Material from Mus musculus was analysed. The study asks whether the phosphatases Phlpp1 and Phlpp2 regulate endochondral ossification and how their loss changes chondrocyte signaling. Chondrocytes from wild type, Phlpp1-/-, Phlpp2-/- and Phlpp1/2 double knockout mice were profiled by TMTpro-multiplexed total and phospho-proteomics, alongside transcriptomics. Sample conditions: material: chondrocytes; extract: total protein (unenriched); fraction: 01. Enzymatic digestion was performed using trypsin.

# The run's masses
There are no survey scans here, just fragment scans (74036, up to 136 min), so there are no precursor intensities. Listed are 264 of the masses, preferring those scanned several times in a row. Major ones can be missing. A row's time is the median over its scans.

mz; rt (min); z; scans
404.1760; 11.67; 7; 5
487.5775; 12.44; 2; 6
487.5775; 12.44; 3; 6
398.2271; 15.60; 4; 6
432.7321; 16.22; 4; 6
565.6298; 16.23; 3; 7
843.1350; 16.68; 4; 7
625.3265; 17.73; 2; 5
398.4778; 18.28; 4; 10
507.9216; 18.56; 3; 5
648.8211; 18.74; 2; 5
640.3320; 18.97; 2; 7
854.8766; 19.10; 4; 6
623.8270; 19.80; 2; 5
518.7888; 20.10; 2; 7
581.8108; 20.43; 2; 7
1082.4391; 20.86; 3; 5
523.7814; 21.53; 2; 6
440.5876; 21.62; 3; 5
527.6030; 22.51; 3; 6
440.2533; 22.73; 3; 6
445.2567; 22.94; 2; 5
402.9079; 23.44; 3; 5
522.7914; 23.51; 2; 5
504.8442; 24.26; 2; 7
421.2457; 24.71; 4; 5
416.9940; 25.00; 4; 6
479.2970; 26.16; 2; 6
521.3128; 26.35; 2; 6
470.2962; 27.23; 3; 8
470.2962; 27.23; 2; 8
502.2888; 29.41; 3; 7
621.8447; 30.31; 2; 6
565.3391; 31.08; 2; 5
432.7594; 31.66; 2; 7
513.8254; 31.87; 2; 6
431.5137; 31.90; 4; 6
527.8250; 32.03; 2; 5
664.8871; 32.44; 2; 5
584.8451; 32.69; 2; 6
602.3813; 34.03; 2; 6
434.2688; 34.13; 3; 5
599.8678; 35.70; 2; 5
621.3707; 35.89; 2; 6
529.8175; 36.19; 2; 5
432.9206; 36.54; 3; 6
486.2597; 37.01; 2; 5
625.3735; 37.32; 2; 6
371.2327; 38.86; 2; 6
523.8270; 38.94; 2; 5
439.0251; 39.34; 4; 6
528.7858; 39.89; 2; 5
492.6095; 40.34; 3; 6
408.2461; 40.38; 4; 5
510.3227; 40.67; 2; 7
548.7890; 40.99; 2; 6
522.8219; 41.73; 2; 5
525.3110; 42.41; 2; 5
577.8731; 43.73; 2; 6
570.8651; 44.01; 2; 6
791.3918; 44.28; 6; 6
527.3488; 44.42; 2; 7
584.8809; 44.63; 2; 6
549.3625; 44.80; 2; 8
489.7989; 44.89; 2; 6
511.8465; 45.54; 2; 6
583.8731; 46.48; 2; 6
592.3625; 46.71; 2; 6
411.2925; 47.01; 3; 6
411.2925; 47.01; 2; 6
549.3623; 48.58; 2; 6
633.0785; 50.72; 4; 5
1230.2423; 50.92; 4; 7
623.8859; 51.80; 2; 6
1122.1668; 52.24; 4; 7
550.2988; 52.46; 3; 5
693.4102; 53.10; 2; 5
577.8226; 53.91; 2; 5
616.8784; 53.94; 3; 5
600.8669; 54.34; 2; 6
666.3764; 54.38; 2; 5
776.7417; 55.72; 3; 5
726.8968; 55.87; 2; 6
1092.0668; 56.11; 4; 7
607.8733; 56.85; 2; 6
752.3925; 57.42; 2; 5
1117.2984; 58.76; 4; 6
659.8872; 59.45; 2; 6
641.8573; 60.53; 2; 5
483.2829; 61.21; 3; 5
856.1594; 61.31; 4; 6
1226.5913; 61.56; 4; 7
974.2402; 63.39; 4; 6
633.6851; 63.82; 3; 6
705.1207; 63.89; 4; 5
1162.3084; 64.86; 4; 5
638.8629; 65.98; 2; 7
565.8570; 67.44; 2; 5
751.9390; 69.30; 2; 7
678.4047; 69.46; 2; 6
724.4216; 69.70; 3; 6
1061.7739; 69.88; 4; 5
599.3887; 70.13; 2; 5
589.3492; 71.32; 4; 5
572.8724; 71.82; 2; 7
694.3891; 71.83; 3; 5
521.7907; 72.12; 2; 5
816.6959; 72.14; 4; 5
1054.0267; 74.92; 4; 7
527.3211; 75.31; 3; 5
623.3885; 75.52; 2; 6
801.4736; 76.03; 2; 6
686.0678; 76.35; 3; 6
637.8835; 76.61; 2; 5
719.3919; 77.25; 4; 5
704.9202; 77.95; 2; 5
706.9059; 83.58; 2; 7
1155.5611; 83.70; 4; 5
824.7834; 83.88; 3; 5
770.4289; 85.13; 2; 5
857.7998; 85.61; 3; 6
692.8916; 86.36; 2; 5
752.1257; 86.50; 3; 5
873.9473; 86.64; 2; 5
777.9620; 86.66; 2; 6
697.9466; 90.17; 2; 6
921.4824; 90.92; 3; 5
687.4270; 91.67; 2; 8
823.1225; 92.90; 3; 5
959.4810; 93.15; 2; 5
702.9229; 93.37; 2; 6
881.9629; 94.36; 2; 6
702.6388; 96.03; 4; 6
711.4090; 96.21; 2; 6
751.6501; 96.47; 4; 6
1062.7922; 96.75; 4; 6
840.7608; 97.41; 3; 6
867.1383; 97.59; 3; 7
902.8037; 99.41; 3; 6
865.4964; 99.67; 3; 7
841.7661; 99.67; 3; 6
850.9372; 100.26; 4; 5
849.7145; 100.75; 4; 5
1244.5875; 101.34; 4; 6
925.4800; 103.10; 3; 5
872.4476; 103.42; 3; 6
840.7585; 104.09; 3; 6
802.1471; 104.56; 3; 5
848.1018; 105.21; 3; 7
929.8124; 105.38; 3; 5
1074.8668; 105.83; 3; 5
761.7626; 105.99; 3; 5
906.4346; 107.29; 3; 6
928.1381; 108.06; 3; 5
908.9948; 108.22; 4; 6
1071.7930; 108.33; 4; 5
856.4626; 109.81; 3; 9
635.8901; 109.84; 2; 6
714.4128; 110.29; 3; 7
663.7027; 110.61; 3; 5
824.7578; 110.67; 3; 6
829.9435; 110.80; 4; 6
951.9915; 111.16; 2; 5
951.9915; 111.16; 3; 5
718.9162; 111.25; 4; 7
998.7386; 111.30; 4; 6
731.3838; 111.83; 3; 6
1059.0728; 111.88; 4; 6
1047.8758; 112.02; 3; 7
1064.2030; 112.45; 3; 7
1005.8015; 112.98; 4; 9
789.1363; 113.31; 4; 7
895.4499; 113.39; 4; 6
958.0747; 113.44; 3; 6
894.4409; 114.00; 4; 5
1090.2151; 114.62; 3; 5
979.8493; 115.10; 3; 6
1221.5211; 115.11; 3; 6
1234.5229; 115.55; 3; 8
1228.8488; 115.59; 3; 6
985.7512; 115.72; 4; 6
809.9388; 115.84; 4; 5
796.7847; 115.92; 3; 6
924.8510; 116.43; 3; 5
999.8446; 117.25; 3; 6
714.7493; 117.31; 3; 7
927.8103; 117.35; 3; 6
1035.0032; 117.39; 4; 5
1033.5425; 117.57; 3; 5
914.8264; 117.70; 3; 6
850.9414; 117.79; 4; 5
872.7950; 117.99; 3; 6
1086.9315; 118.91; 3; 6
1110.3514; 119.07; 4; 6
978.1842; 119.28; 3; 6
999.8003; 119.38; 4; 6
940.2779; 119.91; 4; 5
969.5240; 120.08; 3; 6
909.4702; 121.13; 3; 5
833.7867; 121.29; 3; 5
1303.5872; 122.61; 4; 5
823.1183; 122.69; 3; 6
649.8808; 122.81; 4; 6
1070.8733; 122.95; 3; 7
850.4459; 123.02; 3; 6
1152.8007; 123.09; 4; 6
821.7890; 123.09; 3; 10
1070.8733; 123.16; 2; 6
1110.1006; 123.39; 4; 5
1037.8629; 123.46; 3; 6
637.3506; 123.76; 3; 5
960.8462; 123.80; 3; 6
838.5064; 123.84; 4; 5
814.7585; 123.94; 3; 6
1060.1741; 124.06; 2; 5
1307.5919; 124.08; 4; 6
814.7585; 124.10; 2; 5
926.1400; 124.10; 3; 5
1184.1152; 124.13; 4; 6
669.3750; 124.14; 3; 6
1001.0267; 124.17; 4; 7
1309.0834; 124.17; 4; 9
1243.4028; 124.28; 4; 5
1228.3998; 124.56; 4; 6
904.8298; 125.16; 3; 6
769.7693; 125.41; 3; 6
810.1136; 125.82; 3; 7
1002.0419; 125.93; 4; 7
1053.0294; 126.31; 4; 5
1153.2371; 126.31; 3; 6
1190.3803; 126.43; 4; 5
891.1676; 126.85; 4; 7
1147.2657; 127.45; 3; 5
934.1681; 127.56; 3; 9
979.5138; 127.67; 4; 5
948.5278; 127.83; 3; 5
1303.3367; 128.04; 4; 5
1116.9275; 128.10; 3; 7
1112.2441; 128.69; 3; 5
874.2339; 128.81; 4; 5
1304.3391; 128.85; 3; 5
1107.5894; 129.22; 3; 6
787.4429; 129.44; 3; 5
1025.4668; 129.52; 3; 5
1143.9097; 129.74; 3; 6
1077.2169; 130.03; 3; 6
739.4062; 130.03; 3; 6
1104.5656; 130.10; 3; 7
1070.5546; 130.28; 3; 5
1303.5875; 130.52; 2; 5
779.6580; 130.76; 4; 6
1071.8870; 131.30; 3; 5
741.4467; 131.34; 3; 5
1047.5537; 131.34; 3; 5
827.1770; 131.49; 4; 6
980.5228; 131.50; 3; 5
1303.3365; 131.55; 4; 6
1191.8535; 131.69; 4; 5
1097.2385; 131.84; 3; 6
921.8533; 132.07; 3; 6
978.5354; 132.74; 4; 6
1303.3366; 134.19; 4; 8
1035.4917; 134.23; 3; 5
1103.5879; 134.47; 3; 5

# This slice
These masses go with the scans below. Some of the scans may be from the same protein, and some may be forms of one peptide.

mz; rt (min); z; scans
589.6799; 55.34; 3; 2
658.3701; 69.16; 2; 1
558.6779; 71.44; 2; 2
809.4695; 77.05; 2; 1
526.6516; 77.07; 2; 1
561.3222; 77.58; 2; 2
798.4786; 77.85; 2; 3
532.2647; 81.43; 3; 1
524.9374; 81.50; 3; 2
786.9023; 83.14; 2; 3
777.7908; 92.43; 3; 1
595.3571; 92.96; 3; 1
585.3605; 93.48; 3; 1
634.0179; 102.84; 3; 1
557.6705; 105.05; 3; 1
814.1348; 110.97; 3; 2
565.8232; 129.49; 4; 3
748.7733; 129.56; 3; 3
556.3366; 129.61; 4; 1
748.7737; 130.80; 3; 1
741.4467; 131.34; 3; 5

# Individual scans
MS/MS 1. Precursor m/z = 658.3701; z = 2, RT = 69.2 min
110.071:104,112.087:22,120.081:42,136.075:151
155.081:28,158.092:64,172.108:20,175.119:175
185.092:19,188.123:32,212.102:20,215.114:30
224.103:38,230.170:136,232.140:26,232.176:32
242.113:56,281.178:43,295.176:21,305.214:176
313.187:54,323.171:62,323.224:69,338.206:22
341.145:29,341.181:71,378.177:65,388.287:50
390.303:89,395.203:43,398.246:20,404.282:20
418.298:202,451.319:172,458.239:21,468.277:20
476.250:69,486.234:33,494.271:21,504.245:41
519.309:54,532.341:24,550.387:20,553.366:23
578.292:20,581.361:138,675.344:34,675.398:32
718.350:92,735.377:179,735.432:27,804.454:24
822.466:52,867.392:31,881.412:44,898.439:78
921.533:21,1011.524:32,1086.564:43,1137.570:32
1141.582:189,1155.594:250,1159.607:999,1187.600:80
Peak identities:
b1: 418.298
y7: 735.377
tag ion: 305.214
y1: 175.119
immonium Y: 136.075
b2: 581.361
y7-NH3: 718.350
a1: 390.303
y8: 898.439
int PGSV: 341.181
y3-NH3: 378.177
y1-NH3: 158.092
int PGS: 242.113
b5: 822.466
y8-NH3: 881.412
y3: 395.203
int PGSVY: 504.245
int PGS-H2O: 224.103
y2-NH3: 215.114
b4: 735.432
y2: 232.140
b5-H2O: 804.454
a2: 553.366
immonium R-NH3: 112.087
y4: 494.271
b6: 921.533
Top hit: (tmtpro)-LYPGSVYGR
Conf.: very strong
Source protein: Structural maintenance of chromosomes protein 1A (Smc1a, Q9CU62)

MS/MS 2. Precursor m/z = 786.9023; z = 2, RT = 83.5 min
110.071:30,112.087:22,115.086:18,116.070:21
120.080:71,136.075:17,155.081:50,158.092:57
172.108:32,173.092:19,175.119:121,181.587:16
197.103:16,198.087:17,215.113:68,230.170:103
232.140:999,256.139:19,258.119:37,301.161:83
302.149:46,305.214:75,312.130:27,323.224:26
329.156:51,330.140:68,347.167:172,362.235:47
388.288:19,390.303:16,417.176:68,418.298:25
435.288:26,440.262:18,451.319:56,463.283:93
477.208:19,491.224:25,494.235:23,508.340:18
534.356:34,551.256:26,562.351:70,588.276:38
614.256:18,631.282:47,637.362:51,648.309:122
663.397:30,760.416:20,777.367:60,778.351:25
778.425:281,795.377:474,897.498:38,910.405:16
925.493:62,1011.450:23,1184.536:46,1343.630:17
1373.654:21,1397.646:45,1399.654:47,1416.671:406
Peak identities:
y2: 232.140
y7: 795.377
b5: 778.425
y3: 347.167
y6: 648.309
y1: 175.119
b2: 463.283
tag ion: 305.214
immonium F: 120.080
b3: 562.351
y3-NH3: 330.140
y2-NH3: 215.113
int DFPG: 417.176
b6: 925.493
y7-H2O: 777.367
y1-NH3: 158.092
y3-H2O: 329.156
int PG: 155.081
b1: 362.235
y6-NH3: 631.282
int FPG: 302.149
a6: 897.498
a3: 534.356
b4: 663.397
a2: 435.288
y5: 551.256
y7-NH3: 778.351
y4: 494.235
y9: 1011.450
immonium R-NH3: 112.087
b5-H2O: 760.416
y4-NH3: 477.208
y8: 910.405
Top hit: (tmtpro)-GTVTDFPGFDGR
Conf.: very strong
Source protein: Annexin A5 (Anxa5, P48036)

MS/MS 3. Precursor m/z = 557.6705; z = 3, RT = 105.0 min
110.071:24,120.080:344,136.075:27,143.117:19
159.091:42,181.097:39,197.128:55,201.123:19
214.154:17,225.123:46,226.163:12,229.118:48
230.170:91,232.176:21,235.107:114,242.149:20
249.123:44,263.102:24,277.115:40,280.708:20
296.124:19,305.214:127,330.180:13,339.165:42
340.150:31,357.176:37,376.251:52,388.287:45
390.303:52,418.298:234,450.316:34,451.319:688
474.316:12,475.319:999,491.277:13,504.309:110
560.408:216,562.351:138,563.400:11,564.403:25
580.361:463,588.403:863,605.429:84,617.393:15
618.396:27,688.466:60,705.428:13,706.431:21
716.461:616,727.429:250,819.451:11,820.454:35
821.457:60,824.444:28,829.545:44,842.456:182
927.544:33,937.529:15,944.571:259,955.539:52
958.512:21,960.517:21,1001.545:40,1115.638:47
Peak identities:
b2: 475.319
b3: 588.403
y1: 451.319
b4: 716.461
y2: 580.361
immonium F: 120.080
b6: 944.571
y3: 727.429
b1: 418.298
a3: 560.408
y4: 842.456
y2-H2O: 562.351
tag ion: 305.214
int DF-CO: 235.107
a4: 688.466
a1: 390.303
y5: 955.539
int LD: 229.118
b5: 829.545
int FE-CO: 249.123
int FE: 277.115
int QLD: 357.176
b6-NH3: 927.544
y4-H2O: 824.444
int DF: 263.102
int IQ: 242.149
int LD-CO: 201.123
int IQ-CO: 214.154
y5-H2O: 937.529
y1++: 226.163
Top hit: (tmtpro)-LGIQLDFEK(tmtpro)
Conf.: very strong
Source protein: Structural maintenance of chromosomes protein 1A (Smc1a, Q9CU62)

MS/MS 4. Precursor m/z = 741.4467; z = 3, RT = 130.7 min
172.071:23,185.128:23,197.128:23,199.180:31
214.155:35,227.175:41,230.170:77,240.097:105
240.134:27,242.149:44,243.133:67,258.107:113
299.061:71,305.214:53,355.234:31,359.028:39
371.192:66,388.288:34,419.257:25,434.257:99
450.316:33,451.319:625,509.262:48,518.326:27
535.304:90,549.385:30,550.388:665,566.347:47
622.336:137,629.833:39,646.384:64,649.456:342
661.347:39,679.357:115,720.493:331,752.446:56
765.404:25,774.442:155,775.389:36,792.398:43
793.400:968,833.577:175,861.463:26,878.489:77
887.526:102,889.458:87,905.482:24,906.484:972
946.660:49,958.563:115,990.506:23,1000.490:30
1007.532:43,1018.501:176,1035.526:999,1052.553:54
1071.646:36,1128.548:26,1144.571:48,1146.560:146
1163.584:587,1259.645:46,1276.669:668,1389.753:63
Peak identities:
b7: 1035.526
b6: 906.484
b5: 793.400
b9: 1276.669
y2: 550.388
y1: 451.319
b8: 1163.584
y3: 649.456
y4: 720.493
b7-NH3: 1018.501
y5: 833.577
b8-NH3: 1146.560
b3: 622.336
b4: 679.357
int EQ: 258.107
int EQ-H2O: 240.097
b1: 434.257
b2: 535.304
b6-NH3: 889.458
a6: 878.489
int LE: 243.133
int LEQ: 371.192
b10: 1389.753
tag ion: 305.214
y6: 946.660
b9-NH3: 1259.645
int QL: 242.149
a7: 1007.532
int LL: 227.175
b4-H2O: 661.347
b5-H2O: 775.389
int QL-CO: 214.155
int QLL: 355.234
int LL-CO: 199.180
a5: 765.404
int LA: 185.128
int GN: 172.071
Top hit: (tmtpro)-ETSGNLEQLLLAVVK(tmtpro)
Conf.: very strong
Source protein: Annexin A5 (Anxa5, P48036)

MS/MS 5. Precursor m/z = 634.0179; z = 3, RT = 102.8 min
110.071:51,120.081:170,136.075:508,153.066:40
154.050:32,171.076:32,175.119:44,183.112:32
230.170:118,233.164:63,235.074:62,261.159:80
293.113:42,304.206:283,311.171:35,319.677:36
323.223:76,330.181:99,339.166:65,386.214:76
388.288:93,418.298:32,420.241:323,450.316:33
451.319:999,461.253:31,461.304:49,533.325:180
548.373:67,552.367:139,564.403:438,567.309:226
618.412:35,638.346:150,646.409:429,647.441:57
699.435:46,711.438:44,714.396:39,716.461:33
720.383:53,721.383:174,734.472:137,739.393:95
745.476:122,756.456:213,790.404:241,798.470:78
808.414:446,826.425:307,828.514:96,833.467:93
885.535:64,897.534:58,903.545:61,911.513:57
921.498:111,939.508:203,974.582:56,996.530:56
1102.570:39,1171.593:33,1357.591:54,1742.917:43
Peak identities:
y1: 451.319
immonium Y: 136.075
b5-H2O: 808.414
y2: 564.403
b1: 420.241
b5: 826.425
b2: 567.309
b6: 939.508
b4-H2O: 721.383
immonium F: 120.081
b3: 638.346
y4-CH4SO: 734.472
b6-H2O: 921.498
b4: 739.393
y4: 798.470
int SM(ox): 235.074
y5-CH4SO: 897.534
y3-CH4SO: 647.441
a6: 911.513
y3: 711.438
b7: 1102.570
b8-H2O: 1171.593
Top hit: (tmtpro)-N(deam)FATSLYSM(ox)IK(tmtpro)
Conf.: very strong
Source protein: Annexin A5 (Anxa5, P48036)

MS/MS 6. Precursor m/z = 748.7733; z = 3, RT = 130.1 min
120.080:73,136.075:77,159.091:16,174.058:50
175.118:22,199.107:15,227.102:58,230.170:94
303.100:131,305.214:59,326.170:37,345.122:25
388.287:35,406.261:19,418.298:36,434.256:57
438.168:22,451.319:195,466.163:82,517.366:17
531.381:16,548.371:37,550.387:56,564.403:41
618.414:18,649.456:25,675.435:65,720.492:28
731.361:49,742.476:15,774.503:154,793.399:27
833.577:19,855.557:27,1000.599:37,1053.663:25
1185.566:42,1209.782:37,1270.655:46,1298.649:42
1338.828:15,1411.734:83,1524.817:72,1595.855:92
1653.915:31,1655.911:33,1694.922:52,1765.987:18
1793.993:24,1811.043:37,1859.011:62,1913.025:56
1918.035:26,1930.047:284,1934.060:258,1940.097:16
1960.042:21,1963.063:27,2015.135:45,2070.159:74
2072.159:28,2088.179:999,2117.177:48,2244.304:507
Relative to scan 4, this peptide measures about 21.98 Da heavier. Recurring here: that scan's b1, b5, y1, y2, y3, y4 and y5. Shifted by that mass: that scan's b8 to 1185.566, b9 to 1298.649, b10 to 1411.734.
Peak identities:
parent: 2244.304
y1: 451.319
b12: 1595.855
b10: 1411.734
b11: 1524.817
tag ion: 305.214
b1: 434.256
y2: 550.387
b13: 1694.922
a9: 1270.655
b9: 1298.649
b8: 1185.566
y14: 1811.043
y4: 720.492
b5: 793.399
y3: 649.456
b14: 1793.993
y5: 833.577
a1: 406.261
a14: 1765.987
y9: 1338.828
Top hit: (tmtpro)-ETSGNLEQLLLAVVK(tmtpro) with a sodium ion in place of a proton (+21.982 Da) (unlocalised)
Conf.: strong
Source protein: Annexin A5 (Anxa5, P48036)

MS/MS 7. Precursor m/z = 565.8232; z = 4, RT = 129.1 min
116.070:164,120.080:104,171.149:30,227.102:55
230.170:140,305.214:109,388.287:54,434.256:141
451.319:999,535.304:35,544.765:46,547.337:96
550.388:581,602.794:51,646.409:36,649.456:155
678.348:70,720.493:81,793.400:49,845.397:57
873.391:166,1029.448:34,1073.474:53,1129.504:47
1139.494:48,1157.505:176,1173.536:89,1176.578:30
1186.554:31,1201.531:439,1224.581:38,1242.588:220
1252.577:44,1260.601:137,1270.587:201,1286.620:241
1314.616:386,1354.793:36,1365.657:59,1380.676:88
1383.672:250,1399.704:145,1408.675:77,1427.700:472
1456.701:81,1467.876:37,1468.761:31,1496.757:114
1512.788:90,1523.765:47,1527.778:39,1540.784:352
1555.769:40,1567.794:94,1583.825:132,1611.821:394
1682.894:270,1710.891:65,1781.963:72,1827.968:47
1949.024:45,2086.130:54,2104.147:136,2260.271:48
Compared with scan 4, the neutral mass is about 37.95 Da heavier. Recurring here: scan 4's b1, b2, b5, y1, y2, y3 and y4. Shifted by that mass: that scan's b7 to 1073.474, b8 to 1201.531, b9 to 1314.616, b10 to 1427.700.
Peak identities:
y1: 451.319
y2: 550.388
b10: 1427.700
b8: 1201.531
b12: 1611.821
b9: 1314.616
b11: 1540.784
a13: 1682.894
a9: 1286.620
y3: 649.456
a10: 1399.704
b1: 434.256
a12: 1583.825
tag ion: 305.214
a11: 1512.788
a8: 1173.536
y4: 720.493
b13: 1710.891
b7: 1073.474
b5: 793.400
parent: 2260.271
b11-NH3: 1523.765
y10: 1467.876
y9: 1354.793
b2: 535.304
Top hit: (tmtpro)-ETSGNLEQLLLAVVK(tmtpro) with a calcium ion in place of two protons (+37.947 Da); the site is not settled
Conf.: strong
Source protein: Annexin A5 (Anxa5, P48036)

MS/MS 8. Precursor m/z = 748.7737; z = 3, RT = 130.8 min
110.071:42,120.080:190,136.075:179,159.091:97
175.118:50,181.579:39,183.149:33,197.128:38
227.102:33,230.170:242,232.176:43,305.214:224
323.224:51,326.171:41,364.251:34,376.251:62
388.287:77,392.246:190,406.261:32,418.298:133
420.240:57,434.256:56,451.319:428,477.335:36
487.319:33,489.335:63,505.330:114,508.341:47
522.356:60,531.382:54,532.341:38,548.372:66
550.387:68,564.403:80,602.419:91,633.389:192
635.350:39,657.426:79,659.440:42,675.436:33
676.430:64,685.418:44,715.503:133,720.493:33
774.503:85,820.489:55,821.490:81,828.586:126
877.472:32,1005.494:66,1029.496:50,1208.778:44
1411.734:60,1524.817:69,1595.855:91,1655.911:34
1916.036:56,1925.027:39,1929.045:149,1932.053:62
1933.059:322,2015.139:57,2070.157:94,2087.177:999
Peak identities:
y1: 451.319
tag ion: 305.214
b12: 1595.855
b11: 1524.817
y2: 550.387
b10: 1411.734
b1: 434.256
y4: 720.493
a1: 406.261
Top hit: (tmtpro)-ETSGNLEQLLLAVVK(tmtpro) with a sodium ion in place of a proton (+21.982 Da); the site is not settled
Conf.: weak
Source protein: Annexin A5 (Anxa5, P48036), if the peptide is right

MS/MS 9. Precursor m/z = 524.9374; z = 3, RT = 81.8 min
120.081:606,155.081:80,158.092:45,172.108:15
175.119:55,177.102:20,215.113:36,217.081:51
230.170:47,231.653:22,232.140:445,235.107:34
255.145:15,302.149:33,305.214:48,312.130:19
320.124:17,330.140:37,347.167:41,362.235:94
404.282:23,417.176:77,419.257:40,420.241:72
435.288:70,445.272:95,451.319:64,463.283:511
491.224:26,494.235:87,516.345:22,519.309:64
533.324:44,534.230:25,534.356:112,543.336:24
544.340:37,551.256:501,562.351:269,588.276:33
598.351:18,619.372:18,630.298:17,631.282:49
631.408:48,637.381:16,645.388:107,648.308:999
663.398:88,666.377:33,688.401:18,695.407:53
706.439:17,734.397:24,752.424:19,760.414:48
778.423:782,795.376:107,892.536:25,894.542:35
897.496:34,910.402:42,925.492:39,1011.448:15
Same neutral mass as scan 2, in a different charge state, but 2 min earlier. Shared peaks include that scan's y2, y3, y4, y5, y6, y7, y8 and y9.
Peak identities:
y6: 648.308
b5: 778.423
immonium F: 120.081
b2: 463.283
y5: 551.256
y2: 232.140
b3: 562.351
a3: 534.356
y7: 795.376
b4-H2O: 645.388
b2-H2O: 445.272
b1: 362.235
b4: 663.398
y4: 494.235
int PG: 155.081
int DFPG: 417.176
a2: 435.288
y1: 175.119
int TD: 217.081
y6-NH3: 631.282
b5-H2O: 760.414
tag ion: 305.214
y1-NH3: 158.092
y8: 910.402
y3: 347.167
b6: 925.492
y3-NH3: 330.140
b3-H2O: 544.340
y2-NH3: 215.113
a6: 897.496
int FPG: 302.149
y5-NH3: 534.230
int GFD: 320.124
y6-H2O: 630.298
y9: 1011.448
Top hit: (tmtpro)-GTVTDFPGFDGR
Conf.: very strong
Source protein: Annexin A5 (Anxa5, P48036)

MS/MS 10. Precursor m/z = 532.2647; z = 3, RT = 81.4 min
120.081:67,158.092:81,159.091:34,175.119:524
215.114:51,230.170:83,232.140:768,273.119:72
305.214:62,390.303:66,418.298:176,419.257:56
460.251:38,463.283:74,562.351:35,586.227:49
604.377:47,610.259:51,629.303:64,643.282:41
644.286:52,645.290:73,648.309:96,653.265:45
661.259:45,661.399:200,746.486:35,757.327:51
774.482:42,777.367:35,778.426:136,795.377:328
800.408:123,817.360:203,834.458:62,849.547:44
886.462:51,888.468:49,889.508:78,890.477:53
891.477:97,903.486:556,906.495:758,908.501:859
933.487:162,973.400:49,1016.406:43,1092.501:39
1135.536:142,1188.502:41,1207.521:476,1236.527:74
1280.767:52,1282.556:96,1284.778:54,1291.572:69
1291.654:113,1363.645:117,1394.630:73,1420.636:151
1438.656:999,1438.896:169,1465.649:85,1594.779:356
Compared with scan 9, the neutral mass is about 21.98 Da heavier. Recurring here: that scan's b2, b3, y1, y2, y6 and y7. Moved by the same mass: that scan's b5 to 800.408.
Peak identities:
y2: 232.140
y1: 175.119
parent: 1594.779
y7: 795.377
b5: 800.408
b10: 1363.645
y6: 648.309
y1-NH3: 158.092
b2: 463.283
immonium F: 120.081
tag ion: 305.214
y2-NH3: 215.114
y9-NH3: 1016.406
b3: 562.351
y7-H2O: 777.367
Top hit: (tmtpro)-GTVTDFPGFDGR + a sodium ion in place of a proton (+21.982 Da) (site open)
Conf.: strong
Source protein: Annexin A5 (Anxa5, P48036)

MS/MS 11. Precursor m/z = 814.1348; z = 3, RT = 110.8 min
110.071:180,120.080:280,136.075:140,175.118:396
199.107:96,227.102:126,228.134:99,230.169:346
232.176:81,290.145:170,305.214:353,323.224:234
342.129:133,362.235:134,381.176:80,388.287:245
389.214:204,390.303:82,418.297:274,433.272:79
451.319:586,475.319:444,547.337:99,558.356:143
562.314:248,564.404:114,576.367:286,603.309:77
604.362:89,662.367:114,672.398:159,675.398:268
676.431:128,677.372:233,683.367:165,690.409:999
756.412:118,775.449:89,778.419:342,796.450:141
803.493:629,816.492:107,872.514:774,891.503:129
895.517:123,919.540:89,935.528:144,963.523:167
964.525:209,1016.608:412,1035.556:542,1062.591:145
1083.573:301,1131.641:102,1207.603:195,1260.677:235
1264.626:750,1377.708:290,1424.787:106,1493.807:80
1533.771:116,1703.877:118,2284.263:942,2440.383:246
Peak identities:
y9: 1016.608
y1: 175.118
tag ion: 305.214
parent: 2440.383
y11: 1260.677
b9++: 756.412
y16: 1703.877
y14: 1533.771
y7: 816.492
b8: 1424.787
y10: 1131.641
b9-H2O: 1493.807
Top hit: (tmtpro)-K(tmtpro)GLGTDEDSILNLLTSR
Conf.: strong
Source protein: Annexin A5 (Anxa5, P48036)

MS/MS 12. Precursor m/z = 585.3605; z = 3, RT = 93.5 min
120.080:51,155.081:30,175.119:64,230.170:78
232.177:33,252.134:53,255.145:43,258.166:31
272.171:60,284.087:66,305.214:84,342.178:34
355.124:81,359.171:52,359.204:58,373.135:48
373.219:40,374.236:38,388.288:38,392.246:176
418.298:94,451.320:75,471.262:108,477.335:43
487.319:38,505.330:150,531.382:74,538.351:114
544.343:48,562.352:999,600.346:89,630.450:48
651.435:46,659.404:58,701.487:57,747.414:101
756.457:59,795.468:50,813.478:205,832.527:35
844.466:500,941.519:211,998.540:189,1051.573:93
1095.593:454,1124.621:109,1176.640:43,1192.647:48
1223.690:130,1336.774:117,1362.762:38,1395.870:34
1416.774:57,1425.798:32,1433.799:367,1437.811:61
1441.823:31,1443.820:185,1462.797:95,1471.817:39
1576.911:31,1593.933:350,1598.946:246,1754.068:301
Peak identities:
parent: 1754.068
y8: 1223.690
y9: 1336.774
y7: 1124.621
b1: 418.298
tag ion: 305.214
b2: 531.382
y1: 175.119
y3: 359.204
b4: 701.487
b3: 630.450
b5: 832.527
y3-NH3: 342.178
b7: 1395.870
Top hit: (tmtpro)-LIVAMMK(tmtpro)PSR
Conf.: strong
Source protein: Annexin A5 (Anxa5, P48036)
Probable co-eluting peptide: (tmtpro)-SLGPPGPPFNITPR, charge 3, m/z 585.34; its peaks: y2 272.171, y3 373.219, b2 505.330, b3 562.352, y5 600.346, b4 659.404, y6 747.414, b5 756.457, b6 813.478, y7 844.466, y8 941.519, y9 998.540, y10 1095.593, y11 1192.647

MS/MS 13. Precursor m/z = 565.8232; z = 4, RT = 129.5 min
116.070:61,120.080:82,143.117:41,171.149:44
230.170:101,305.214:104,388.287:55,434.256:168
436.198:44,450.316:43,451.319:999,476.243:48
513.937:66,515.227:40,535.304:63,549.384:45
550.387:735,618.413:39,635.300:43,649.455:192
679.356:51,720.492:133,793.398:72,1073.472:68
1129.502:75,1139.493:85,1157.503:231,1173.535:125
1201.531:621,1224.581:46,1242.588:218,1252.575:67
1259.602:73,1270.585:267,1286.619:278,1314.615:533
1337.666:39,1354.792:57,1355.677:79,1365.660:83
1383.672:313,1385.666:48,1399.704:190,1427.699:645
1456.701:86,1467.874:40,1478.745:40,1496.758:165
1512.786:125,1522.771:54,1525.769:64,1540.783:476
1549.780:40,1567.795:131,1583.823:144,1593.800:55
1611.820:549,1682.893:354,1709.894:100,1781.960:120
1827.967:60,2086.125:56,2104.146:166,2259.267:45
Same precursor as scan 7 and at about the same time. Recurring here: scan 7's b11, b12, y1, y2, y3, y4, y9 and y10.
Peak identities:
y1: 451.319
y2: 550.387
b10: 1427.699
b8: 1201.531
b12: 1611.820
b9: 1314.615
b11: 1540.783
a9: 1286.619
y3: 649.455
a10: 1399.704
b1: 434.256
a12: 1583.823
y4: 720.492
a11: 1512.786
a8: 1173.535
tag ion: 305.214
b5: 793.398
b7: 1073.472
b2: 535.304
y9: 1354.792
b12-H2O: 1593.800
b11-H2O: 1522.771
b4: 679.356
y10: 1467.874
Top hit: (tmtpro)-ETSGNLEQLLLAVVK(tmtpro) and a calcium ion in place of two protons (+37.947 Da), position not fixed by the fragments
Conf.: strong
Source protein: Annexin A5 (Anxa5, P48036)

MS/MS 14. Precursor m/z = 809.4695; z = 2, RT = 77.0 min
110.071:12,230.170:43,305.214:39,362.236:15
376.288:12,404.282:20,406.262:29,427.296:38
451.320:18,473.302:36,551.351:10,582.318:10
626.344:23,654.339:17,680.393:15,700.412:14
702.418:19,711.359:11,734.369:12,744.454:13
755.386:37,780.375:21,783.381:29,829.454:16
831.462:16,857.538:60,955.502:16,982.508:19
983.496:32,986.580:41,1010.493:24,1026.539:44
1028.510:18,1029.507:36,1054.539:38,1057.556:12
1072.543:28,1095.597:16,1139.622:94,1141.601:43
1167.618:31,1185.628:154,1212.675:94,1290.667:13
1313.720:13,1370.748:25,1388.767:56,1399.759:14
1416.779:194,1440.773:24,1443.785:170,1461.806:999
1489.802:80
Peak identities:
y8: 1212.675
a8: 1139.622
a7: 1026.539
tag ion: 305.214
b7: 1054.539
a4: 755.386
b6: 983.496
b8: 1167.618
b1: 406.262
b4: 783.381
a3: 626.344
y1: 451.320
b3: 654.339
a6: 955.502
Top hit: (tmtpro)-TPEELSAIK(tmtpro) and a sodium ion in place of a proton (+21.982 Da), position not fixed by the fragments
Conf.: weak
Source protein: Annexin A5 (Anxa5, P48036), if the peptide is right

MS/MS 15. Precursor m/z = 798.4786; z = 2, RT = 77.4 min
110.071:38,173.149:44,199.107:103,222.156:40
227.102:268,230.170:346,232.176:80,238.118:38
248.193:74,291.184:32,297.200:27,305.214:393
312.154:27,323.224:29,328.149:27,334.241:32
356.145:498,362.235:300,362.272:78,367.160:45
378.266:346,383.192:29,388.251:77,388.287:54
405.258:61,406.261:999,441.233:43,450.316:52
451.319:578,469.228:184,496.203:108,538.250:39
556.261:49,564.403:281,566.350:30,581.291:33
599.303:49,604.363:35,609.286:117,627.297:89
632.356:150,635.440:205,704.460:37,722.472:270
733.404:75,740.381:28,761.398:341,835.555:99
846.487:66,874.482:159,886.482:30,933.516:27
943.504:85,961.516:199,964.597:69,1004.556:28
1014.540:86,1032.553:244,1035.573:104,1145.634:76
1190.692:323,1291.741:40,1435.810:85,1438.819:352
Peak identities:
b1: 406.261
y1: 451.319
int PEE: 356.145
tag ion: 305.214
a1: 378.266
b4: 761.398
y8: 1190.692
y2: 564.403
y4: 722.472
int PE: 227.102
b7: 1032.553
y3: 635.440
b6: 961.516
int PEEL: 469.228
b5: 874.482
b3: 632.356
int PE-CO: 199.107
y5: 835.555
int PEELSA: 627.297
b7-H2O: 1014.540
b6-H2O: 943.504
b8: 1145.634
a4: 733.404
y6: 964.597
a5: 846.487
int PEELS: 556.261
y4-H2O: 704.460
a3: 604.363
a7: 1004.556
a6: 933.516
Top hit: (tmtpro)-TPEELSAIK(tmtpro)
Conf.: very strong
Source protein: Annexin A5 (Anxa5, P48036)

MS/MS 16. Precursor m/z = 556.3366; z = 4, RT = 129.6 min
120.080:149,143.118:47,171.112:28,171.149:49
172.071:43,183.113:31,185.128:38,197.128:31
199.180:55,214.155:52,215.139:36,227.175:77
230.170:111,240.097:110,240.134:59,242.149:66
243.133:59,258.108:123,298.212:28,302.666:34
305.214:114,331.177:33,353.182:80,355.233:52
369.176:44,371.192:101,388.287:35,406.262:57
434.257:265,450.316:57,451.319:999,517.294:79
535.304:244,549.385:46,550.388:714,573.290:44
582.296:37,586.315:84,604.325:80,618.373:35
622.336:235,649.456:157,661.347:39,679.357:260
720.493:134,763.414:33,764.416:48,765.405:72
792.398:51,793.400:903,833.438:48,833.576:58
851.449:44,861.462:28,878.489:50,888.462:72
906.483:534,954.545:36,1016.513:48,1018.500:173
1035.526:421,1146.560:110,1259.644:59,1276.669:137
Same neutral mass as scan 4, in a different charge state. Shared peaks include that scan's b6, b7, b9, y1, y2, y3, y4 and y5.
Peak identities:
y1: 451.319
b5: 793.400
y2: 550.388
b6: 906.483
b7: 1035.526
b1: 434.257
b4: 679.357
b2: 535.304
b3: 622.336
b7-NH3: 1018.500
y3: 649.456
b9: 1276.669
y4: 720.493
int EQ: 258.108
tag ion: 305.214
b8-NH3: 1146.560
int EQ-H2O: 240.097
int LEQ: 371.192
b3-H2O: 604.325
int LEQ-H2O: 353.182
b2-H2O: 517.294
int LL: 227.175
a5: 765.405
int QL: 242.149
b9-NH3: 1259.644
int LE: 243.133
y5: 833.576
a1: 406.262
int LL-CO: 199.180
int QL-CO: 214.155
int QLL: 355.233
a6: 878.489
int AV-CO: 143.118
int GN: 172.071
b4-H2O: 661.347
int LA: 185.128
int LE-CO: 215.139
int LLA: 298.212
int AV: 171.112
Top hit: (tmtpro)-ETSGNLEQLLLAVVK(tmtpro)
Conf.: very strong
Source protein: Annexin A5 (Anxa5, P48036)

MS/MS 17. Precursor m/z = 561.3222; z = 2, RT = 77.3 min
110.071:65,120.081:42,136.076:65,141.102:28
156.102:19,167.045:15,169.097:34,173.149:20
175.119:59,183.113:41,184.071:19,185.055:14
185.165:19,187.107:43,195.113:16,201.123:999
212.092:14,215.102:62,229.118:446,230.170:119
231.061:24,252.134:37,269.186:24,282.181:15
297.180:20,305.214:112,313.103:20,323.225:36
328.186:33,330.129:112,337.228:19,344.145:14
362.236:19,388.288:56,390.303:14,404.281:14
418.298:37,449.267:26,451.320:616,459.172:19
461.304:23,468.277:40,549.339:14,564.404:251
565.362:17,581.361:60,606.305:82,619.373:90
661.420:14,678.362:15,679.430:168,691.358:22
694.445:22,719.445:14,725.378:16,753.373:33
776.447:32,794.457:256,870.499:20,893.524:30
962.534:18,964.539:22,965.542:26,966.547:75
Peak identities:
a2: 201.123
y1: 451.320
b2: 229.118
y4: 794.457
y2: 564.404
y3: 679.430
int VDD: 330.129
tag ion: 305.214
int VD: 215.102
int VD-CO: 187.107
b3: 328.186
y4-H2O: 776.447
y5: 893.524
int DD: 231.061
int DDL: 344.145
y3-H2O: 661.420
Top hit: DLVDDLK(tmtpro)
Conf.: very strong
Source protein: Annexin A5 (Anxa5, P48036)

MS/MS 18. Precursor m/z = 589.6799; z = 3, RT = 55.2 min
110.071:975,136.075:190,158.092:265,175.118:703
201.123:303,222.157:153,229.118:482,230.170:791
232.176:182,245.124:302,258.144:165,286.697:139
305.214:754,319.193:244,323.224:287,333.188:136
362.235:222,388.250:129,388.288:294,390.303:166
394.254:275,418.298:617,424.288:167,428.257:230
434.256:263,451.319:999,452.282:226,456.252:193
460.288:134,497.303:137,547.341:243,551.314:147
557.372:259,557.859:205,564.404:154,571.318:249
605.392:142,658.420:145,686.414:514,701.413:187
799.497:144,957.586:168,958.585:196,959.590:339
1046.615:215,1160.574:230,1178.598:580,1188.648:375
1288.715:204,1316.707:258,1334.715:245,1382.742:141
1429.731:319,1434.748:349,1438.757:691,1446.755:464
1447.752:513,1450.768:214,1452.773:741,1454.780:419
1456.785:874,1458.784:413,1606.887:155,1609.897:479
Peak identities:
y1: 451.319
tag ion: 305.214
b1: 418.298
b3-NH3: 686.414
b7: 1188.648
b2-NH3: 557.372
b8: 1316.707
a8: 1288.715
a1: 390.303
b4-NH3: 799.497
Top hit: (tmtpro)-LREIEENQK(tmtpro)
Conf.: strong
Source protein: Structural maintenance of chromosomes protein 1A (Smc1a, Q9CU62)

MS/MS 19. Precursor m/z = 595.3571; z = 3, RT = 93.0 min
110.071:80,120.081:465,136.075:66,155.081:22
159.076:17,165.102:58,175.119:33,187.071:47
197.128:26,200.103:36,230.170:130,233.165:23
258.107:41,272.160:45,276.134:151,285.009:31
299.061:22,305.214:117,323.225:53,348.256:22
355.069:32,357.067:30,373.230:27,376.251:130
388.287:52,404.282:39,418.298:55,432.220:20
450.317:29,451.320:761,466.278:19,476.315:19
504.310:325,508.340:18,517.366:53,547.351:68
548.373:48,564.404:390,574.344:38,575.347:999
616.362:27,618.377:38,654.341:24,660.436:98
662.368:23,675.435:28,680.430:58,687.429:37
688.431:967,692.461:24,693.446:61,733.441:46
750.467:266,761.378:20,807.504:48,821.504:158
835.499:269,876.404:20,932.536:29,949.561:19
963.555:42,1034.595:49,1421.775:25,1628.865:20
Peak identities:
b3: 575.347
b4: 688.431
y1: 451.320
immonium F: 120.081
y2: 564.404
b2: 504.310
b5: 835.499
y4: 750.467
y5: 821.504
int FQ: 276.134
b1: 376.251
tag ion: 305.214
a4: 660.436
a3: 547.351
y3: 693.446
b7: 1034.595
a5: 807.504
int GE: 187.071
y4-NH3: 733.441
b6: 963.555
int AGE: 258.107
int QA: 200.103
y6-NH3: 932.536
y3-H2O: 675.435
a1: 348.256
a2: 476.315
y6: 949.561
y6-H2O++: 466.278
int GE-CO: 159.076
Top hit: (tmtpro)-AQALFQAGELK(tmtpro)
Conf.: very strong
Source protein: Annexin A5 (Anxa5, P48036)

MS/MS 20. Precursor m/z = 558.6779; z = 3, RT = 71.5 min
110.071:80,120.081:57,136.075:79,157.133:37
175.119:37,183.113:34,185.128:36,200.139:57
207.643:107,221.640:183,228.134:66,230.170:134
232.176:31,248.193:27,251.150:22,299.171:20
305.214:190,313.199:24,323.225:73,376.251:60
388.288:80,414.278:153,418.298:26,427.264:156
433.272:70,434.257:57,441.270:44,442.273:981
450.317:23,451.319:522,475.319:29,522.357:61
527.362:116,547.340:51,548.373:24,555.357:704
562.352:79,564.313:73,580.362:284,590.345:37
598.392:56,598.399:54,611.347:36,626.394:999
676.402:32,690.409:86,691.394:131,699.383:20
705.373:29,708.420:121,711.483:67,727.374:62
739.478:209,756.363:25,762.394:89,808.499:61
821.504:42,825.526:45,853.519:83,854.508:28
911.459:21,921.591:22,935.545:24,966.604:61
Peak identities:
b3: 626.394
b1: 442.273
b2: 555.357
y1: 451.319
y2: 580.362
b4: 739.478
tag ion: 305.214
b1++: 221.640
b5++: 427.264
a1: 414.278
y3-NH3: 691.394
y3: 708.420
a2: 527.362
y3-H2O: 690.409
b5: 853.519
immonium H: 110.071
y2-H2O: 562.352
a4: 711.483
int LN: 228.134
b6: 966.604
int LN-CO: 200.139
a3: 598.399
a5: 825.526
y4: 821.504
int LA-CO: 157.133
int LA: 185.128
y5: 935.545
int ALN: 299.171
Top hit: (tmtpro)-HLALNLQEK(tmtpro)
Conf.: very strong
Source protein: Structural maintenance of chromosomes protein 1A (Smc1a, Q9CU62)

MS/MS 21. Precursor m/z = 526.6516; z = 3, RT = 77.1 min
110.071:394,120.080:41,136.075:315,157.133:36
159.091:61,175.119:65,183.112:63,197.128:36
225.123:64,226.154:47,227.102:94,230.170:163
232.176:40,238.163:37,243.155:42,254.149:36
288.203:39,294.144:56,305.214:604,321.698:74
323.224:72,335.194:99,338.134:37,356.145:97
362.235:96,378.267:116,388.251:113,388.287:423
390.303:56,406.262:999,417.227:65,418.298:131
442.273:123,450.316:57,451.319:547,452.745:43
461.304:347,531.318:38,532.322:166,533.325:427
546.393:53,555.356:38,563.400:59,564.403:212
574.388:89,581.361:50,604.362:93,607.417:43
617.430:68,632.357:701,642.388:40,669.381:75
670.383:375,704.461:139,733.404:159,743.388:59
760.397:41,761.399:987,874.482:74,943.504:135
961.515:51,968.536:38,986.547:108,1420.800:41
Peak identities: no ion series assigned
Top hit: unidentified

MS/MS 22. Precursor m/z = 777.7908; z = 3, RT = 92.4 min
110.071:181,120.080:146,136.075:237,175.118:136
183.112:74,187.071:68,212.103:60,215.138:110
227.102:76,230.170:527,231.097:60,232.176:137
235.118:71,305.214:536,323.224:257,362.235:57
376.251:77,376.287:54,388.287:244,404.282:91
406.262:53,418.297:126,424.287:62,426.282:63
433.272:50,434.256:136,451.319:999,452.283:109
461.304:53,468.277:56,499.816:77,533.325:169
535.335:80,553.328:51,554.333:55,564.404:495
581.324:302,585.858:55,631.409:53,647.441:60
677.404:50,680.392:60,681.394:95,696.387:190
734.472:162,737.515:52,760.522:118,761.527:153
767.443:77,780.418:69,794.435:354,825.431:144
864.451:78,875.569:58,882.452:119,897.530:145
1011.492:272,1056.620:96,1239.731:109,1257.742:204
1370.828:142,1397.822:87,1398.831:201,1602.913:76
Against scan 5, the neutral mass is about 431.32 Da heavier. Shared peaks include scan 5's y1 and y2. Moved by the same mass: that scan's b5 to 1257.742 (b6 here), b6 to 1370.828 (b7 here).
Peak identities:
y1: 451.319
tag ion: 305.214
y2: 564.404
y7++: 581.324
immonium Y: 136.075
b6: 1257.742
y4-CH4SO: 734.472
immonium F: 120.080
y5-CH4SO: 897.530
b7: 1370.828
b6-H2O: 1239.731
b4++: 535.335
b8++: 767.443
b3++: 499.816
b9-H2O: 1602.913
b2++: 426.282
y3-CH4SO: 647.441
b5++: 585.858
b1: 737.515
b7-NH3++: 677.404
Top hit: (tmtpro)-K(tmtpro)NFATSLYSM(ox)IK(tmtpro)
Conf.: very strong
Source protein: Annexin A5 (Anxa5, P48036)

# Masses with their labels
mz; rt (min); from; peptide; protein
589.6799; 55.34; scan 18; (tmtpro)-LREIEENQK(tmtpro); Smc1a
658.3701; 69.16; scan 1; (tmtpro)-LYPGSVYGR; Smc1a
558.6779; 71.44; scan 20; (tmtpro)-HLALNLQEK(tmtpro); Smc1a
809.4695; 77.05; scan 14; (tmtpro)-TPEELSAIK(tmtpro) + a sodium ion in place of a proton (+21.982 Da) (site open) (only a guess); Anxa5, if the peptide is right
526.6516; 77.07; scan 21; not assigned; -
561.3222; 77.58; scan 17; DLVDDLK(tmtpro); Anxa5
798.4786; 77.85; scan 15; (tmtpro)-TPEELSAIK(tmtpro); Anxa5
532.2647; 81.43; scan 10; (tmtpro)-GTVTDFPGFDGR, carrying a sodium ion in place of a proton (+21.982 Da) at an undetermined site; Anxa5
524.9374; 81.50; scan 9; (tmtpro)-GTVTDFPGFDGR; Anxa5
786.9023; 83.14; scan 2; (tmtpro)-GTVTDFPGFDGR; Anxa5
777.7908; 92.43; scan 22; (tmtpro)-K(tmtpro)NFATSLYSM(ox)IK(tmtpro); Anxa5
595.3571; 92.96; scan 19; (tmtpro)-AQALFQAGELK(tmtpro); Anxa5
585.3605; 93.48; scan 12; (tmtpro)-LIVAMMK(tmtpro)PSR; Anxa5
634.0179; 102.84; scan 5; (tmtpro)-N(deam)FATSLYSM(ox)IK(tmtpro); Anxa5
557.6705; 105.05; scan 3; (tmtpro)-LGIQLDFEK(tmtpro); Smc1a
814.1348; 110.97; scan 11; (tmtpro)-K(tmtpro)GLGTDEDSILNLLTSR; Anxa5
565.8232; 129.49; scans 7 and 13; (tmtpro)-ETSGNLEQLLLAVVK(tmtpro) with a calcium ion in place of two protons (+37.947 Da) (unlocalised); Anxa5
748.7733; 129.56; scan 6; (tmtpro)-ETSGNLEQLLLAVVK(tmtpro) and a sodium ion in place of a proton (+21.982 Da), position not fixed by the fragments; Anxa5
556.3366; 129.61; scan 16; (tmtpro)-ETSGNLEQLLLAVVK(tmtpro); Anxa5
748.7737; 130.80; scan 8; (tmtpro)-ETSGNLEQLLLAVVK(tmtpro) with a sodium ion in place of a proton (+21.982 Da) (unlocalised) (only a guess); Anxa5, if the peptide is right
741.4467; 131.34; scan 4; (tmtpro)-ETSGNLEQLLLAVVK(tmtpro); Anxa5

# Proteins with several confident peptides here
- Scans 1, 3, 18 and 20: 4 peptides of Structural maintenance of chromosomes protein 1A (Smc1a, Q9CU62). These scans cover residues 425-433, 510-518, 726-734 and 817-825 of its 1233 residues.
- Scans 2, 4, 5, 6, 7, 9, 10, 11, 12, 13, 15, 16, 17, 19 and 22: 9 peptides of Annexin A5 (Anxa5, P48036). These scans cover residues 5-16, 27-43, 62-68, 78-87, 116-124, 174-184, 226-240 and 288-299 of its 319 residues. Scans 8 and 14 may belong here too.